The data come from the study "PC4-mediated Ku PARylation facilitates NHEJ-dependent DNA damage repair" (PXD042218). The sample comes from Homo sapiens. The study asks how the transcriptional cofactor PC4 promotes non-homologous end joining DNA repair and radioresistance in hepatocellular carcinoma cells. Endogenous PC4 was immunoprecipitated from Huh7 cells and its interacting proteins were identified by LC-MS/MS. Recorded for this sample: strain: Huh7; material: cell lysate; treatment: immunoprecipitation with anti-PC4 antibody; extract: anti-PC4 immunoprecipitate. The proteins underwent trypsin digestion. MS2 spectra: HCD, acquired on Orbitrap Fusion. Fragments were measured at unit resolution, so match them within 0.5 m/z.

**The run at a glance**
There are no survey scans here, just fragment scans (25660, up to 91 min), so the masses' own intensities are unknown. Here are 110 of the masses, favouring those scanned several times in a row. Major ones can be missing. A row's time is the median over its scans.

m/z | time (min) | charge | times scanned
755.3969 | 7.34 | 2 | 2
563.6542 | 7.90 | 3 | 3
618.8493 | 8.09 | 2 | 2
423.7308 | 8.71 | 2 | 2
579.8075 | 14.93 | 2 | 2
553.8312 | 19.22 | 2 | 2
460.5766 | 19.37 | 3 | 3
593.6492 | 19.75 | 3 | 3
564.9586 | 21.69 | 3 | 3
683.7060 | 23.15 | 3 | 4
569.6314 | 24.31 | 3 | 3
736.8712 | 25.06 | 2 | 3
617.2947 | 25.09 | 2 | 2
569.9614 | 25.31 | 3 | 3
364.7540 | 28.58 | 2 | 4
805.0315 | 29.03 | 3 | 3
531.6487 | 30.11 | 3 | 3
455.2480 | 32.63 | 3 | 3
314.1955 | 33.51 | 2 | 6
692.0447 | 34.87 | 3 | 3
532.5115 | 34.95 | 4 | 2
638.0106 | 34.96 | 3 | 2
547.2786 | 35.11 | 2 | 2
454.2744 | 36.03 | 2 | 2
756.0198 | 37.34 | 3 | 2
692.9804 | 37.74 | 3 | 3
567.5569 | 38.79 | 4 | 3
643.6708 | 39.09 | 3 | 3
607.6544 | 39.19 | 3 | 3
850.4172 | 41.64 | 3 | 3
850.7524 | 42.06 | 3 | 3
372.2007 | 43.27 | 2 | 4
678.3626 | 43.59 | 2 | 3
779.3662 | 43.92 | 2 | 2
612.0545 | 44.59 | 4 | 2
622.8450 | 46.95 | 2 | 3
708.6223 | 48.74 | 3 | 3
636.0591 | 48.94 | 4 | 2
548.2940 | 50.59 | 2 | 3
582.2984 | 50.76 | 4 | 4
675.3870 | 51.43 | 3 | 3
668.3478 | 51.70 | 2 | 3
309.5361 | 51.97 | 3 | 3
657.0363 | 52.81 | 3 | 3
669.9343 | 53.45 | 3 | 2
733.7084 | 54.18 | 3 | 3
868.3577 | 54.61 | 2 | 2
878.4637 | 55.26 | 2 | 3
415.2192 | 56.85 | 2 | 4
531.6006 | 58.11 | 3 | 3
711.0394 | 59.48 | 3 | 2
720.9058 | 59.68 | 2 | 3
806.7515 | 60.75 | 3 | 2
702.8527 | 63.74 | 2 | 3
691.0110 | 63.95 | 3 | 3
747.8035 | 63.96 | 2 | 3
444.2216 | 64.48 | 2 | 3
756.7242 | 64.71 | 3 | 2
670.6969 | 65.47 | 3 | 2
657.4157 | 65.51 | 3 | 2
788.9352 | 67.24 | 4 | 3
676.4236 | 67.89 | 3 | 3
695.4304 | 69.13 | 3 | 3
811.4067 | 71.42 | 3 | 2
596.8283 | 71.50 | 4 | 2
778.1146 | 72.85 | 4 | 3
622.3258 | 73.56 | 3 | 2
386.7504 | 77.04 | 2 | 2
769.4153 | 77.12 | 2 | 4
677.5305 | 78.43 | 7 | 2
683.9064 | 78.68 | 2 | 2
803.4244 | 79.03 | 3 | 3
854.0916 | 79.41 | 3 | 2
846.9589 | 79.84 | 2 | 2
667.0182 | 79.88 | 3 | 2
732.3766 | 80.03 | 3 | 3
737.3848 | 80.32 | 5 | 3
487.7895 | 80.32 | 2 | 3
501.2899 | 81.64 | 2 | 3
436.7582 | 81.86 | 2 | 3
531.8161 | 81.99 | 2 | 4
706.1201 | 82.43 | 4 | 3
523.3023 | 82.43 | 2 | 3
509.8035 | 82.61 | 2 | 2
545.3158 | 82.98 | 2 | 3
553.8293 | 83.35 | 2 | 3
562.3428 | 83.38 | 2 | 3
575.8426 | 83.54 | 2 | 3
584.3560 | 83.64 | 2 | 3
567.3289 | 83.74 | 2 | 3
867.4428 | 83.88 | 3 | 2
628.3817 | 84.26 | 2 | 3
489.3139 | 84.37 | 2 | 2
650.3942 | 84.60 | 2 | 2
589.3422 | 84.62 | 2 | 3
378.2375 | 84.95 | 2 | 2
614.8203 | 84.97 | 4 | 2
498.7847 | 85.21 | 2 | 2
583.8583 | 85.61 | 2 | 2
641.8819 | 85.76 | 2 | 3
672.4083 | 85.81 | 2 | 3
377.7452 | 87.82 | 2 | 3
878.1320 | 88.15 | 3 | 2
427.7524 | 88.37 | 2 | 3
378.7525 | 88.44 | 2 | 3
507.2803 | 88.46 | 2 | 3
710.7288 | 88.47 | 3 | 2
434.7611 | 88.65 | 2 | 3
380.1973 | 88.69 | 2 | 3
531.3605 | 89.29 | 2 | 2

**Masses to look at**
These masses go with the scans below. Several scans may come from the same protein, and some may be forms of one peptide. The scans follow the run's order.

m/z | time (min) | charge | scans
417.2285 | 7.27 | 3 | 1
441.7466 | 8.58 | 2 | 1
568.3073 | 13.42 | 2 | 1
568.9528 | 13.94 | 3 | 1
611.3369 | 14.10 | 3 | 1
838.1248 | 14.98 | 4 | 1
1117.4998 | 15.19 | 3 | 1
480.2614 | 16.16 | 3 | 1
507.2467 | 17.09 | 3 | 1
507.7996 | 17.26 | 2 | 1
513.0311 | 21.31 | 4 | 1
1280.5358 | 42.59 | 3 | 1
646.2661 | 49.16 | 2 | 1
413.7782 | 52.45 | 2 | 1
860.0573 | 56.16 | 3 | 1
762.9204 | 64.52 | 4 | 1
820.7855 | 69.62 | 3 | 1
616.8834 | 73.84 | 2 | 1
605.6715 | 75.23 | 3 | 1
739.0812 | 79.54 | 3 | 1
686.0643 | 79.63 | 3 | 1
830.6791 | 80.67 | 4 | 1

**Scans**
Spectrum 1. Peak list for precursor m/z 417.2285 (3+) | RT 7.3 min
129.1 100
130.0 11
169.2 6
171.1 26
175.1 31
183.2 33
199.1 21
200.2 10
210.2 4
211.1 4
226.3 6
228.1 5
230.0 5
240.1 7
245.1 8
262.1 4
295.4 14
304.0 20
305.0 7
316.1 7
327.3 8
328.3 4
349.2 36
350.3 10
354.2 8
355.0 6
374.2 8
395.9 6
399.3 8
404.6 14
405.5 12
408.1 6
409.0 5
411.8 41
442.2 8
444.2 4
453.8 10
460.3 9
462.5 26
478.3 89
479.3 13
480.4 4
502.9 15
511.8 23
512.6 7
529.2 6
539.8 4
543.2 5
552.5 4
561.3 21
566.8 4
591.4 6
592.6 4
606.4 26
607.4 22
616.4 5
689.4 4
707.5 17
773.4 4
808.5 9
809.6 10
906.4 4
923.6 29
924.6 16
What each peak is:
175.1	y1 +R
349.2	y3 +SS
478.3	y4 +E
606.4	y5 +K
304.0	y5++
707.5	y6 +T
808.5	y7 +T
404.6	y7++
923.6	y8 +D
462.5	y8++
511.8	y9++ +V
561.3	y10++ +V
327.3	b3 +KVV
460.3	y4-H2O
689.4	y6-H2O
502.9	y9-H2O++
210.2	b2-H2O
350.3	y3 isotope
479.3	y4 isotope
924.6	y8 isotope
Sequence: KVVDTTKESSR
ID confidence: almost certain

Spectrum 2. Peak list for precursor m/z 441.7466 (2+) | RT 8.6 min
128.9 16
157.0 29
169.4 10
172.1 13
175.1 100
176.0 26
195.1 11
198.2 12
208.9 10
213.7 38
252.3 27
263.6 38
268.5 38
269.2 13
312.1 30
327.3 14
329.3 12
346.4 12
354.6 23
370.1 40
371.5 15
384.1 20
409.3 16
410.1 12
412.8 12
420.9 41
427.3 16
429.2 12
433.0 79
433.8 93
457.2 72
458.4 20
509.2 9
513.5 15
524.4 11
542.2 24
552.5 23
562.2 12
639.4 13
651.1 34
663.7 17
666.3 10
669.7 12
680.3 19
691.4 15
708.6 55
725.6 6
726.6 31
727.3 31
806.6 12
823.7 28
What each peak is:
175.1	y1 +R
329.3	y3 +PG
213.7	y4++ +P
513.5	y5 +S
726.6	y8 +GVG
370.1	b4
457.2	b5 +S
708.6	b8 +PPG
157.0	y1-H2O
312.1	y3-NH3
691.4	b8-NH3
433.0	p-H2O++
458.4	b5 isotope
Sequence: RGVGSPPGR
ID confidence: almost certain

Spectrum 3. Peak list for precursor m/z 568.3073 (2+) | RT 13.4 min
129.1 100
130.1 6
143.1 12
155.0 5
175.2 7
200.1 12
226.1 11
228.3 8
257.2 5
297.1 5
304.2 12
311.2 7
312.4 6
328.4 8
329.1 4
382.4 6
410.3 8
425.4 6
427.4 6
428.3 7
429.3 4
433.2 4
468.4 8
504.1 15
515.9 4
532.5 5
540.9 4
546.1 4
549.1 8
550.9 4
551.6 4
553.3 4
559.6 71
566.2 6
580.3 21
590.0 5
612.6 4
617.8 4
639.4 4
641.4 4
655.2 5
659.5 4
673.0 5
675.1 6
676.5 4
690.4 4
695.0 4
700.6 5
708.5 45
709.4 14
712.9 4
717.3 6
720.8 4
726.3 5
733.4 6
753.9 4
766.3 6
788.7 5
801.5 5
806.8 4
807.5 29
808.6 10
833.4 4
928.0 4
What each peak is:
175.2	y1 +R
304.2	y2 +E
433.2	y3 +E
580.3	y4 +F
708.5	y5 +K
807.5	y6 +V
468.4	y7++ +K
504.1	y8++ +A
428.3	b4
690.4	y5-H2O
311.2	b3-H2O
410.3	b4-H2O
559.6	p-H2O++
709.4	y5 isotope
808.6	y6 isotope
Sequence: EAKVKFEER
ID confidence: almost certain

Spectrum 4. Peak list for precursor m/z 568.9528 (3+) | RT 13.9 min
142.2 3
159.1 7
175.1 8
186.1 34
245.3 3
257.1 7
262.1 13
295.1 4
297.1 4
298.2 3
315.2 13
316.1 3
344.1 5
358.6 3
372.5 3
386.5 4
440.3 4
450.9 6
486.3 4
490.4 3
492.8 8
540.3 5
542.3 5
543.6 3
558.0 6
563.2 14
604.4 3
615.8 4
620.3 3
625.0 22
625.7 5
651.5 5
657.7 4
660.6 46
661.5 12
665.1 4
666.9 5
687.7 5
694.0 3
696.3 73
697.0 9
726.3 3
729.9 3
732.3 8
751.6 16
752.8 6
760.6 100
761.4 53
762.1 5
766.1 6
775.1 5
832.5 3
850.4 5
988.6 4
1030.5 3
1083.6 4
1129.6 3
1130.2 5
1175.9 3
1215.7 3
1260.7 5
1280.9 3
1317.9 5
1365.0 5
What each peak is:
175.1	y1 +R
262.1	y2 +S
625.0	y11++
660.6	y12++ +A
696.3	y13++ +A
760.6	y14++ +E
186.1	b2 +GK
315.2	b3 +E
1215.7	b12
766.1	b15++ +VES
751.6	y14-H2O++
297.1	b3-H2O
440.3	b5-NH3
563.2	p-H2O+++
Sequence: GKEAAGSVRTEEVESR
ID confidence: almost certain

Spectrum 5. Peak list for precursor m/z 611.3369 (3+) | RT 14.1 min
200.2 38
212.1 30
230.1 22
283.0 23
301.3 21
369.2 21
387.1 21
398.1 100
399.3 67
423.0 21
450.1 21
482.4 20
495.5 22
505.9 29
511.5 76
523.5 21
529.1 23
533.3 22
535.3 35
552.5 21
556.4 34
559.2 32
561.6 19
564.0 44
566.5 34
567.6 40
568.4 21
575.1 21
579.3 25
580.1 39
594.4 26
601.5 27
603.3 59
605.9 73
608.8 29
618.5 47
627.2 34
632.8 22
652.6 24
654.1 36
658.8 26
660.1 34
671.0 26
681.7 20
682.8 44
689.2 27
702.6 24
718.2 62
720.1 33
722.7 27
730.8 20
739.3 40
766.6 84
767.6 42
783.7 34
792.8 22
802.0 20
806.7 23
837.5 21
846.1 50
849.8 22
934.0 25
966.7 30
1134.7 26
What each peak is:
566.5	y6
618.5	y14++
802.0	y18++
564.0	y19+++ +S
230.1	b3 +AAS
654.1	b8
423.0	b15+++
212.1	b3-H2O
283.0	b4-H2O or y3-H2O
398.1	y4 or b5
511.5	y17+++ or b18+++
682.8	y15++ or b16++
718.2	y16++ or b17++
766.6	y17++ or b18++
Sequence: AASAPAKGTPGKGATPAPPGK
ID confidence: highly likely

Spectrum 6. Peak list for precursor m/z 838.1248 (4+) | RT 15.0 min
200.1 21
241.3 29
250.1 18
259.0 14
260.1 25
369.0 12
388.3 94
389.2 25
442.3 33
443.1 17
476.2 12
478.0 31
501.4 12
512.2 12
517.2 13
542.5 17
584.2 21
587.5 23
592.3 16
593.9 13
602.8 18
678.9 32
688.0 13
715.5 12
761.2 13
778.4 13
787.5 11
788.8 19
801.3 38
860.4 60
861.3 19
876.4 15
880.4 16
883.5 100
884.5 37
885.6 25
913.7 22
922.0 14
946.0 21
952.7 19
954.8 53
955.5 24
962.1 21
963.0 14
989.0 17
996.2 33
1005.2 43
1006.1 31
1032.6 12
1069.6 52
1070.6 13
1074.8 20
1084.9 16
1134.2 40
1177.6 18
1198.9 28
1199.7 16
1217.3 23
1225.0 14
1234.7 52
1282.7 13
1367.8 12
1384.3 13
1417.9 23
What each peak is:
388.3	y4
259.0	y5++ +K
587.5	y6 +A
715.5	y7 +Q
883.5	y9 +PA
442.3	y9++
954.8	y10 +A
478.0	y10++
542.5	y11++ +E
880.4	y17++
913.7	y26+++
200.1	b2 +AQ
688.0	b13++
860.4	b16++ +SEE
1005.2	b19++ +SDS
1069.6	b20++ +E
1134.2	b21++ +E
1198.9	b22++ +E
1282.7	b24++ +AP
922.0	b26+++ +AQ
1417.9	b27++ +A
952.7	b18-H2O++
996.2	b19-H2O++
1225.0	b23-H2O++
389.2	y4 isotope
884.5	y9 isotope
Sequence: AQAGKREEDSQSSSEESDSEEEAPAQAKPSGK
ID confidence: almost certain

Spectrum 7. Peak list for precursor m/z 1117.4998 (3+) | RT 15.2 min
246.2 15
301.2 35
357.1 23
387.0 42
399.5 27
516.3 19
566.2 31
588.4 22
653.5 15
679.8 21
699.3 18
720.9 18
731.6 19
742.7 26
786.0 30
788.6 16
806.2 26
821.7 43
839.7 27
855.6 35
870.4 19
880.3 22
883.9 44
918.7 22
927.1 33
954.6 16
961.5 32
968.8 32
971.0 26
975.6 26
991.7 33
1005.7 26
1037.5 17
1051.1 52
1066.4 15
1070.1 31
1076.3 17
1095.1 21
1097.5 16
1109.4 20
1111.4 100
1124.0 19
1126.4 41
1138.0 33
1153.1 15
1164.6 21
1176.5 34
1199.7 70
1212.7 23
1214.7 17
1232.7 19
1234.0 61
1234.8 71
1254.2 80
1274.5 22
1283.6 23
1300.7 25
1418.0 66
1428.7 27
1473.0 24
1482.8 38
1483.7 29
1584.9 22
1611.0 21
What each peak is:
516.3	y5
954.6	y10
1212.7	y12 +EE
1428.7	y14 +SE
880.3	y17++ +ESD
1051.1	y30+++
870.4	b8
731.6	b14++
961.5	b18++
1234.0	b23++
855.6	b24+++ +P
1418.0	b27++ +AQA
1066.4	y21-H2O++ or y11-NH3
1111.4	p-H2O+++
Sequence: AQAGKREEDSQSSSEESDSEEEAPAQAKPSGK isolated at M+1
ID confidence: highly likely

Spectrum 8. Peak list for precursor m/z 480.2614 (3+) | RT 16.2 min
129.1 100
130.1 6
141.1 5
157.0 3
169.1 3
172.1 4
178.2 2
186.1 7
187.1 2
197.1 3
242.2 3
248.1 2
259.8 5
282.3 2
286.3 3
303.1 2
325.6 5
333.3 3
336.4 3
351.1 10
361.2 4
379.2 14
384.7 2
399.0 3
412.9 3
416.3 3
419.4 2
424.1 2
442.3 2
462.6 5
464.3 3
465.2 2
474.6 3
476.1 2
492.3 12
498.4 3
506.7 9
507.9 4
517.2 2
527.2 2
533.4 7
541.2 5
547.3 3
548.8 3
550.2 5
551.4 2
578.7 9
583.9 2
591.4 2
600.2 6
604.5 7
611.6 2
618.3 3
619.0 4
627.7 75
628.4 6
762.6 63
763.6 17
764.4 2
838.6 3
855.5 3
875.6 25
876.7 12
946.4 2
What each peak is:
416.3	y3 +LQR
604.5	y5 +ST
762.6	y7 +GT
875.6	y8 +L
506.7	y9++ +H
578.7	y11++ +GS
627.7	y12++ +P
186.1	b2 +GK
763.6	y7 isotope
876.7	y8 isotope
Sequence: GKPGSHLGTSTLQR
ID confidence: almost certain

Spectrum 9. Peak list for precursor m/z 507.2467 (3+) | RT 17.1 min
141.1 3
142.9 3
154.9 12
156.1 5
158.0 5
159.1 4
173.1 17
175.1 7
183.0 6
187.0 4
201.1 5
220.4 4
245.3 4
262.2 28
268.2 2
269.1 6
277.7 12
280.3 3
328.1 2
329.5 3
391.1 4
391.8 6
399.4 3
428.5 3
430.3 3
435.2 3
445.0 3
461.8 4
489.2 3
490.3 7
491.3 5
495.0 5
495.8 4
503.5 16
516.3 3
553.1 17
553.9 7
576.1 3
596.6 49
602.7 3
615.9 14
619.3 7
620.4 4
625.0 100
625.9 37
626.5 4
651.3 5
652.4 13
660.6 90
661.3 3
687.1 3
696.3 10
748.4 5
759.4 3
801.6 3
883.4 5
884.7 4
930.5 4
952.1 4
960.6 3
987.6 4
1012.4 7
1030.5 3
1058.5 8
Against scan 4, the neutral mass is about 185.12 Da lighter. Recurring here: that scan's y1, y2, y11++, y12++ and y13++. Shifted by that mass: scan 4's b12 to 1030.5 (b10 here).
What each peak is:
175.1	y1 +R
262.2	y2 +S
490.3	y4 +VE
619.3	y5 +E
748.4	y6 +E
503.5	y8++ +RT
553.1	y9++ +V
596.6	y10++ +S
625.0	y11++ +G
660.6	y12++ +A
696.3	y13++ +A
201.1	b2 +EA
1030.5	b10
615.9	y11-H2O++
883.4	b9-H2O
173.1	a2
620.4	y5 isotope
Sequence: EAAGSVRTEEVESR
ID confidence: almost certain

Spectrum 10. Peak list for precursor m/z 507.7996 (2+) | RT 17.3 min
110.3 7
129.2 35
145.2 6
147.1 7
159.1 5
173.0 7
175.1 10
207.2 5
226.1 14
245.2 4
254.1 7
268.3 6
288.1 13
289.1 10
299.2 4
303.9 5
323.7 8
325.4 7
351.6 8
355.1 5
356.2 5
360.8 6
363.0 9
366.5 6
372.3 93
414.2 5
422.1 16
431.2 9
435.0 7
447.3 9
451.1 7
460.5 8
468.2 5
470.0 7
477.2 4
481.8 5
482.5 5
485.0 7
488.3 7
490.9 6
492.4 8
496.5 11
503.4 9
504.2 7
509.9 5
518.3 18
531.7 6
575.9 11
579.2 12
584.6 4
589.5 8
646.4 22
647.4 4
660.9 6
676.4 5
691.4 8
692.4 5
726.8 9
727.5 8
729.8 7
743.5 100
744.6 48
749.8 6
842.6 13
What each peak is:
175.1	y1 +R
288.1	y2 +I
518.3	y4 +TE
646.4	y5 +K
323.7	y5++
743.5	y6 +P
372.3	y6++
842.6	y7 +V
422.1	y7++
727.5	b7
254.1	b3-H2O
145.2	a2
647.4	y5 isotope
744.6	y6 isotope
Sequence: ATVPKTEIR
ID confidence: almost certain

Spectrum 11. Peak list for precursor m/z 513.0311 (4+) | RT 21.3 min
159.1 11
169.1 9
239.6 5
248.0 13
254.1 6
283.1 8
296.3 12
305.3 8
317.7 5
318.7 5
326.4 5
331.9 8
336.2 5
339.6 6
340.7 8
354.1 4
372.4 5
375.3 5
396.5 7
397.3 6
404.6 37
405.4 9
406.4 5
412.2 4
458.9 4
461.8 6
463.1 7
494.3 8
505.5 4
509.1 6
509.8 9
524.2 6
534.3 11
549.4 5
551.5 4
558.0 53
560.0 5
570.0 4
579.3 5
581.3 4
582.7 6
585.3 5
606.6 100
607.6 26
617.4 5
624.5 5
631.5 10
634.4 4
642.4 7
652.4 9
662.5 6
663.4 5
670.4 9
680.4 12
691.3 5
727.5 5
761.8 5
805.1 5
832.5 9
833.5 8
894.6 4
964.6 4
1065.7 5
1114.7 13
What each peak is:
248.0	y2 +TK
534.3	y5 +ASQ
832.5	y9
1114.7	y12 +PGK
558.0	y12++
606.6	y13++ +P
404.6	y13+++
805.1	y18++
159.1	b2 +GT
670.4	b8
652.4	b8-H2O
Sequence: GTPGKGATPAPPGKAGAVASQTK
ID confidence: almost certain

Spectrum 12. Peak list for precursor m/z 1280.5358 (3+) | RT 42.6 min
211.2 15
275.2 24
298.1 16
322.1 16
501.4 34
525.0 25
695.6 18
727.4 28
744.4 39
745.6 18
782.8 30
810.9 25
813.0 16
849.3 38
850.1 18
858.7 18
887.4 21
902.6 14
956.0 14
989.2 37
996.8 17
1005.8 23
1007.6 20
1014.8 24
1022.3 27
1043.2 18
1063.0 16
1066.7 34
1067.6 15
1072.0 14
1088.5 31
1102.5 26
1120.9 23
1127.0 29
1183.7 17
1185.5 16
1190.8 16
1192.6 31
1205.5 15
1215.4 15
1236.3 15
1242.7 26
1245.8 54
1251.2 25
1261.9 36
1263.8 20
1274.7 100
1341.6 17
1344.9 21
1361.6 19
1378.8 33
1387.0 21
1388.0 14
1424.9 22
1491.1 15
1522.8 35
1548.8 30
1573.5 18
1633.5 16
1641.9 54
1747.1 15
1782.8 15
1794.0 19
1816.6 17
What each peak is:
275.2	y3 +GAK
501.4	y5 +PQ(deam)
744.4	y8 +GEG
1522.8	y16
1072.0	y22++
1387.0	y28++
1242.7	y37+++
211.2	b2 +LP
695.6	b6
1066.7	b10
849.3	b16++
1014.8	b19++ +SED
1245.8	b24++
1361.6	b27++ +SGS
1782.8	b35++
727.4	y8-NH3
1063.0	y22-H2O++
1005.8	b19-H2O++
745.6	y8 isotope
1067.6	b10 isotope
Sequence: LPEVQQATKAPESSDDSEDSSDSSSGSEEDGEGPQ(deam)GAK isolated at M+1
ID confidence: more likely than not

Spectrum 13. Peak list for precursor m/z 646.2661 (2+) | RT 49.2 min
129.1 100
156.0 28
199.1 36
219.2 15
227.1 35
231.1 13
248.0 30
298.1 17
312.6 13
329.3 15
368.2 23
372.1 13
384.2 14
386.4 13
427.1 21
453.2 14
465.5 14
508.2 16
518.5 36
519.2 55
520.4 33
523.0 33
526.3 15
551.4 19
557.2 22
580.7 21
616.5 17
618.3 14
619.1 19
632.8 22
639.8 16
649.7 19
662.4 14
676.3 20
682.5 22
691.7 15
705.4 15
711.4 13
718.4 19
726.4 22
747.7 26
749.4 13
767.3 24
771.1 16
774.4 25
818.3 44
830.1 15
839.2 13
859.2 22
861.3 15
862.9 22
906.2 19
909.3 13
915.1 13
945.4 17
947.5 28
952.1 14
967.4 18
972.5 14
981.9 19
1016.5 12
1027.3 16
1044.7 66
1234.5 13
What each peak is:
156.0	y1 +H
372.1	y3 +TD
519.2	y4 +F
618.3	y5 +V
818.3	y7 +AE
947.5	y8 +E
1044.7	y9 +P
523.0	y9++
248.0	b2 +SC(cam)
Sequence: SC(cam)PEAEVFTDH
ID confidence: almost certain

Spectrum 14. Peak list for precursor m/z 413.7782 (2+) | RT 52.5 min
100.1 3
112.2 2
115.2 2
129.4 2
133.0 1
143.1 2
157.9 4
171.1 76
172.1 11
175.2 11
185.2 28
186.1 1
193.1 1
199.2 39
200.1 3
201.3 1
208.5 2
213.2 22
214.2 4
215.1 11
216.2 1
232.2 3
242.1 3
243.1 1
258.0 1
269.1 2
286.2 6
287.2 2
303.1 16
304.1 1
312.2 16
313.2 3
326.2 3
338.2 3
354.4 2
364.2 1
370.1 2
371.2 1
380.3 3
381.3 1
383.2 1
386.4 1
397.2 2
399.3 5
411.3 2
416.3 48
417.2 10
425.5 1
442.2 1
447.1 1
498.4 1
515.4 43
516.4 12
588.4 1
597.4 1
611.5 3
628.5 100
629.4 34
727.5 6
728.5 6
What each peak is:
175.2	y1 +R
232.2	y2 +G
303.1	y3 +A
416.3	y4 +L
515.4	y5 +V
628.5	y6 +L
727.5	y7 +V
199.2	b2 +VV
312.2	b3 +L
215.1	y2-NH3
286.2	y3-NH3
399.3	y4-NH3
611.5	y6-NH3
171.1	a2
417.2	y4 isotope
516.4	y5 isotope
629.4	y6 isotope
Sequence: VVLVLAGR
ID confidence: almost certain

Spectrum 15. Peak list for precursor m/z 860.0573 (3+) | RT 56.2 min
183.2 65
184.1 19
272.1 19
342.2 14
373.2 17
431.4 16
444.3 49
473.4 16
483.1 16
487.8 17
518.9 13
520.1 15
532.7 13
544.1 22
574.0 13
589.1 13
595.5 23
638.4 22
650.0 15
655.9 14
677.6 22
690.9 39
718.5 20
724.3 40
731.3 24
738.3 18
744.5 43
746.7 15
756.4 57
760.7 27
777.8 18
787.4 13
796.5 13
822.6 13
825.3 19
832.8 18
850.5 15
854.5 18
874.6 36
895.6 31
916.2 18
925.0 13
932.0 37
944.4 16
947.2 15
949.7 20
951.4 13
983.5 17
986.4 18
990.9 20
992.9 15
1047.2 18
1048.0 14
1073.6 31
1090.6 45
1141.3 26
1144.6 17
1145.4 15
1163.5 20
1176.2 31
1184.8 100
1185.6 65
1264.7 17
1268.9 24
What each peak is:
272.1	y2 +PR
373.2	y3 +T
444.3	y4 +A
744.5	y7 +TAK
944.4	y9 +AE
1073.6	y10 +E
1144.6	y11 +A
895.6	y16++
1047.2	y19++ +ESS
1090.6	y20++ +S
1141.3	y21++ +T
1184.8	y22++ +S
183.2	a2
1145.4	y11 isotope
Sequence: PISTSESSEEEEEAEAETAKATPR
ID confidence: almost certain

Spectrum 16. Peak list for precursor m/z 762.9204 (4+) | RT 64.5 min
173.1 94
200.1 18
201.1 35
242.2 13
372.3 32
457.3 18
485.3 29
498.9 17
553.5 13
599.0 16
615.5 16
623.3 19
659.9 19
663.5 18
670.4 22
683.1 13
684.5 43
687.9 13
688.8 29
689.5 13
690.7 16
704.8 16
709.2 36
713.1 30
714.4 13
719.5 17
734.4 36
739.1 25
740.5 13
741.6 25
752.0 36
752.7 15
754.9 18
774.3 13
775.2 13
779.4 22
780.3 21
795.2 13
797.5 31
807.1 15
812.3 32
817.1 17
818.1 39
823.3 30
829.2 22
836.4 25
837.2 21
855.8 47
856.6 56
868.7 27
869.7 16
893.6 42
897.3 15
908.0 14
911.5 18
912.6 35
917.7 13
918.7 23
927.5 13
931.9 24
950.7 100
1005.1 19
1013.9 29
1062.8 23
What each peak is:
740.5	y7
868.7	y9 +AG
498.9	y10++ +K
659.9	y13++ +PPQ
1062.8	y21++
818.1	y24+++ +QAK
855.8	y25+++ +L
893.6	y26+++ +I
201.1	b2 +SL
372.3	b4 +GN
485.3	b5 +I
817.1	b17-H3PO4++
173.1	a2
797.5	y8 or b8
869.7	y9 isotope
Sequence: SLGNILQAKPTSS(ph)PAKGPPQKAGPVAVQVK
ID confidence: more likely than not
Not ruled out: SLGNILQAKPTS(ph)SPAKGPPQKAGPVAVQVK - less likely; SLGNILQAKPT(ph)SSPAKGPPQKAGPVAVQVK - less likely
The peaks do not settle the modification site.

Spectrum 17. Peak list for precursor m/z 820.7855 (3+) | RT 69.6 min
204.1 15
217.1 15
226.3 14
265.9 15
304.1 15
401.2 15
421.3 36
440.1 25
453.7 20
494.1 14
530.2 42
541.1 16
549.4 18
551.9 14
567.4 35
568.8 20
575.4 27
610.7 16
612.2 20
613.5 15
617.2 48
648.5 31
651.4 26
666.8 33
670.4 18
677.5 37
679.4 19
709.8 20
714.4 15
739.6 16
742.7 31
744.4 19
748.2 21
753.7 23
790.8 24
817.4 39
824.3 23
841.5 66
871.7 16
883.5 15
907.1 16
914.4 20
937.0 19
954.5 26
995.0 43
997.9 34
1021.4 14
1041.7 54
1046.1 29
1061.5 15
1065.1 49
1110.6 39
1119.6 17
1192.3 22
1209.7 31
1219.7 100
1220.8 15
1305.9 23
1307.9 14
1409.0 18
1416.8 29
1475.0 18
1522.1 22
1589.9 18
What each peak is:
530.2	y5
265.9	y5++
744.4	y7 +LT
841.5	y8 +P
421.3	y8++
954.5	y9 +L
1041.7	y10 +S
1209.7	y12 +PA
790.8	y15++ +KKN
883.5	y17++ +VS
997.9	y19++ +TQ
1110.6	y22++ +GPA
567.4	b6
753.7	b15++
1119.6	b11-H2O
617.2	b12-H2O++
Sequence: (pyro)-QEGPATQVSKKNPASLPLTQAALK
ID confidence: almost certain

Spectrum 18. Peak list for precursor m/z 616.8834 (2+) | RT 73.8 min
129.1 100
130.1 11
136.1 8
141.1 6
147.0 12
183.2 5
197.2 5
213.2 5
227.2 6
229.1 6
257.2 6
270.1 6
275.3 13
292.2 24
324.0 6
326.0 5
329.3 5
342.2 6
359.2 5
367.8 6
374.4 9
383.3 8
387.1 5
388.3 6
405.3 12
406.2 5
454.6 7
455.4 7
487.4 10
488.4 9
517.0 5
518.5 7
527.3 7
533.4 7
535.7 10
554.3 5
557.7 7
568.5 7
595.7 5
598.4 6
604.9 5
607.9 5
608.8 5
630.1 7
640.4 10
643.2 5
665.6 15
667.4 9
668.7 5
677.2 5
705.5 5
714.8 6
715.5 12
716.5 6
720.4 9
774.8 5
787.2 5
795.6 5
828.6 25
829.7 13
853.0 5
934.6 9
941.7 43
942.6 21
What each peak is:
374.4	y3 +VQK
487.4	y4 +L
715.5	y6 +VE
828.6	y7 +L
941.7	y8 +L
535.7	y9++ +K
292.2	b2 +YK
405.3	b3 +L
518.5	b4 +L
129.1	y1-H2O
598.4	y5-H2O
388.3	b3-NH3
275.3	y2 or b2-NH3
716.5	y6 isotope
829.7	y7 isotope
942.6	y8 isotope
Sequence: YKLLVELVQK
ID confidence: almost certain

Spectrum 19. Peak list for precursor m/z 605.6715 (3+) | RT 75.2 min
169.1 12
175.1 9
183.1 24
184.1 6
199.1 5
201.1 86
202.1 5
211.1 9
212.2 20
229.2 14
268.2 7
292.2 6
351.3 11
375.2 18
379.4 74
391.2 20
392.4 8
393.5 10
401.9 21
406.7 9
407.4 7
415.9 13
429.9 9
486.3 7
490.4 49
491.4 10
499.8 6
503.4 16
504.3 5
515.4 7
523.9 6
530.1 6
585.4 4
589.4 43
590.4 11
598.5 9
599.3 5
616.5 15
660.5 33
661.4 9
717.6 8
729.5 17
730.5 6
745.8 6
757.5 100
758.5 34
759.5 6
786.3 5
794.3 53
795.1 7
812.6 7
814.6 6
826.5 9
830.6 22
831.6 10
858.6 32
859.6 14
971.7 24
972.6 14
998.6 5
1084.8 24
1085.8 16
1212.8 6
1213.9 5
What each peak is:
175.1	y1 +R
391.2	y3 +SE
490.4	y4 +V
589.4	y5 +V
660.5	y6 +A
757.5	y7 +P
379.4	y7++
858.6	y8 +T
429.9	y8++
971.7	y9 +I
486.3	y9++
1084.8	y10 +L
1212.8	y11 +K
794.3	y14++ +PNY
229.2	b2 +EV
211.1	b2-H2O
585.4	b5-H2O
826.5	b7-H2O
201.1	a2
491.4	y4 isotope
590.4	y5 isotope
661.4	y6 isotope
758.5	y7 isotope
859.6	y8 isotope
972.6	y9 isotope
1085.8	y10 isotope
1213.9	y11 isotope
Sequence: EVPNYKLITPAVVSER
ID confidence: almost certain

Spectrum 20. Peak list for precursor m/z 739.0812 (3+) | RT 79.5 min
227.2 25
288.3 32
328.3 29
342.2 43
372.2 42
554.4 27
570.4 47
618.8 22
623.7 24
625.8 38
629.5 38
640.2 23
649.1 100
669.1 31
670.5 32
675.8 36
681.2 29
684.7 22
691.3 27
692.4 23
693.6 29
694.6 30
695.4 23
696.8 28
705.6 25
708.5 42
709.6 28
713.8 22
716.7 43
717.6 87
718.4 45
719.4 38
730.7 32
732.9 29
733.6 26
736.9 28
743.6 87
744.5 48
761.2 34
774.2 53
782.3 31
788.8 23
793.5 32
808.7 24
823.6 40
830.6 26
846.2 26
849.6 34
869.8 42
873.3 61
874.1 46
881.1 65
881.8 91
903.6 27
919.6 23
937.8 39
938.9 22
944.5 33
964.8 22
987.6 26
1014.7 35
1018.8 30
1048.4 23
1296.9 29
What each peak is:
288.3	y2 +IR
743.6	y6
1014.7	y9 +ATV
1296.9	y12 +PGK
649.1	y12++
717.6	y13++ +H
774.2	y14++ +L
823.6	y15++ +V
881.1	y16++ +D
937.8	y17++ +I
625.8	y17+++
987.6	y18++ +V
342.2	b3 +(pyro)-QMV
570.4	b5 +ID
919.6	b8 +VLH
736.9	b14++
849.6	b16++ +PK
964.8	b18++ +TE
681.2	b19+++ +I
744.5	y6 isotope
Sequence: (pyro)-QMVIDVLHPGKATVPKTEIR
ID confidence: almost certain

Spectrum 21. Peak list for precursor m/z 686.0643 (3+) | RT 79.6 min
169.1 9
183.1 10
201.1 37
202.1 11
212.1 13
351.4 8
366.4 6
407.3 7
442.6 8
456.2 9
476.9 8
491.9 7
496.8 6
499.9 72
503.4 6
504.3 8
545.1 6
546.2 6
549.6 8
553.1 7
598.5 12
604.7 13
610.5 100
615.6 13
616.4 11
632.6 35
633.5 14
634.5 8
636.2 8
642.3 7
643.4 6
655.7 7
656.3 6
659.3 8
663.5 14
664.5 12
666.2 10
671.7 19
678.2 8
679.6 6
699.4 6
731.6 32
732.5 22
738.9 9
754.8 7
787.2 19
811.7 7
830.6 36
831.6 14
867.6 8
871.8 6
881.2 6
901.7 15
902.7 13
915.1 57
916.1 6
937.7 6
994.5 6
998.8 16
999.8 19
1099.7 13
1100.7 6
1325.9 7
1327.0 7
Relative to scan 19, this peptide measures about 241.18 Da heavier. Shifted by that mass: that scan's y3 to 632.6 (y5 here), y4 to 731.6 (y6 here), y5 to 830.6 (y7 here), y6 to 901.7 (y8 here), y7 to 998.8 (y9 here).
What each peak is:
632.6	y5
731.6	y6 +V
830.6	y7 +V
901.7	y8 +A
998.8	y9 +P
499.9	y9++
1099.7	y10 +T
610.5	y16+++
615.6	y5-NH3
201.1	a2
663.5	b12++ or y12++
633.5	y5 isotope
831.6	y7 isotope
1100.7	y10 isotope
Sequence: EVPNYKLITPAVVSERLK
ID confidence: highly likely

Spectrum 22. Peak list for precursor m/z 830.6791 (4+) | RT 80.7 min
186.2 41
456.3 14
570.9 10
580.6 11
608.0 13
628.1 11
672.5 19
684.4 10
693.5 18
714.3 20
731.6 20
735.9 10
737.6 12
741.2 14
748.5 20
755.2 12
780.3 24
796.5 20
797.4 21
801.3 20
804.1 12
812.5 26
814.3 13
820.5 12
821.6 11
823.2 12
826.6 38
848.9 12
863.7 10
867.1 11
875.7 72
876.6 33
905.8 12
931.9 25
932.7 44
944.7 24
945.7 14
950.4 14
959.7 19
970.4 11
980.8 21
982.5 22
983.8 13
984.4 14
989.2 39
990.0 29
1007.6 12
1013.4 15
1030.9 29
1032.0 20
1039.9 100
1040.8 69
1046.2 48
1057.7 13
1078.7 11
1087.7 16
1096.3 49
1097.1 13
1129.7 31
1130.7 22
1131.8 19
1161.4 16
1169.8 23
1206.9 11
What each peak is:
820.5	y7
1078.7	y9 +EE
875.7	y15++
931.9	y16++ +L
989.2	y17++ +N
1039.9	y18++ +T
693.5	y18+++
1096.3	y19++ +L
1169.8	y20++ +F
780.3	y20+++
1013.4	y27+++
186.2	b2 +GK
456.3	b9++
982.5	b10 +A
1129.7	b11 +F
672.5	b13++ +LT
950.4	b18++
1057.7	b20++ +SK
1130.7	b11 isotope
Sequence: GKPPDVSTEAFLTNLSIQSKQEETVESKEK
ID confidence: highly likely

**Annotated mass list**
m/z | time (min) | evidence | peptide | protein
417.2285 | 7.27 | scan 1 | KVVDTTKESSR | TCOF1
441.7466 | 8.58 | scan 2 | RGVGSPPGR | NSD2
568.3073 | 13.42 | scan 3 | EAKVKFEER | RPL27
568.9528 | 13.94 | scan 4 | GKEAAGSVRTEEVESR | GPATCH4
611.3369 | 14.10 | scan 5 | AASAPAKGTPGKGATPAPPGK | TCOF1
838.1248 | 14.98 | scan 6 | AQAGKREEDSQSSSEESDSEEEAPAQAKPSGK | TCOF1
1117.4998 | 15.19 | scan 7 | AQAGKREEDSQSSSEESDSEEEAPAQAKPSGK isolated at M+1 | TCOF1
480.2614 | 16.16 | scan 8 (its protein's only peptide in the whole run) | GKPGSHLGTSTLQR | ZBED6 (rests on one peptide)
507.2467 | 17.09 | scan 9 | EAAGSVRTEEVESR | GPATCH4
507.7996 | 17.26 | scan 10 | ATVPKTEIR | RPS24
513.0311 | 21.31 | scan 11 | GTPGKGATPAPPGKAGAVASQTK | TCOF1
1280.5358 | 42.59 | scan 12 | LPEVQQATKAPESSDDSEDSSDSSSGSEEDGEGPQ(deam)GAK isolated at M+1 (uncertain) | TCOF1, if the peptide is right
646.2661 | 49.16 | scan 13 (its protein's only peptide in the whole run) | SC(cam)PEAEVFTDH | EPB41L5 (rests on one peptide)
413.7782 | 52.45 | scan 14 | VVLVLAGR | RPL27
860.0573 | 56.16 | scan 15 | PISTSESSEEEEEAEAETAKATPR | TCOF1
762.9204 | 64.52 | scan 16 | SLGNILQAKPTSS(ph)PAKGPPQKAGPVAVQVK (site uncertain) | TCOF1
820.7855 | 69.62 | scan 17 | (pyro)-QEGPATQVSKKNPASLPLTQAALK | TCOF1
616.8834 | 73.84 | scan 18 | YKLLVELVQK | DNAJC1
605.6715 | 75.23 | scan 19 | EVPNYKLITPAVVSER | RPS25
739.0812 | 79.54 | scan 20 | (pyro)-QMVIDVLHPGKATVPKTEIR | RPS24
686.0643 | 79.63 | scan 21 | EVPNYKLITPAVVSERLK | RPS25
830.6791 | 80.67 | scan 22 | GKPPDVSTEAFLTNLSIQSKQEETVESKEK | PHF3

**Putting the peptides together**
- Scans 1, 5, 6, 7, 11, 15, 16 and 17: 7 peptides of Treacle protein (TCOF1, Q13428). These scans cover residues 81-104, 302-331, 401-432, 571-600, 1055-1078 and 1329-1339 of its 1488 residues. Scan 12 may belong here too.
- Scans 3 and 14: 2 peptides of Large ribosomal subunit protein eL27 (RPL27, P61353). These scans cover residues 10-17 and 113-121 of its 136 residues.
- Scans 4 and 9: 2 peptides of G patch domain-containing protein 4 (GPATCH4, Q5T3I0). These scans cover residues 312-327 of its 446 residues.
- Scans 10 and 20: 2 peptides of Small ribosomal subunit protein eS24 (RPS24, P62847). These scans cover residues 22-41 of its 133 residues.
- Scans 19 and 21: 2 peptides of Small ribosomal subunit protein eS25 (RPS25, P62851). These scans cover residues 61-78 of its 125 residues.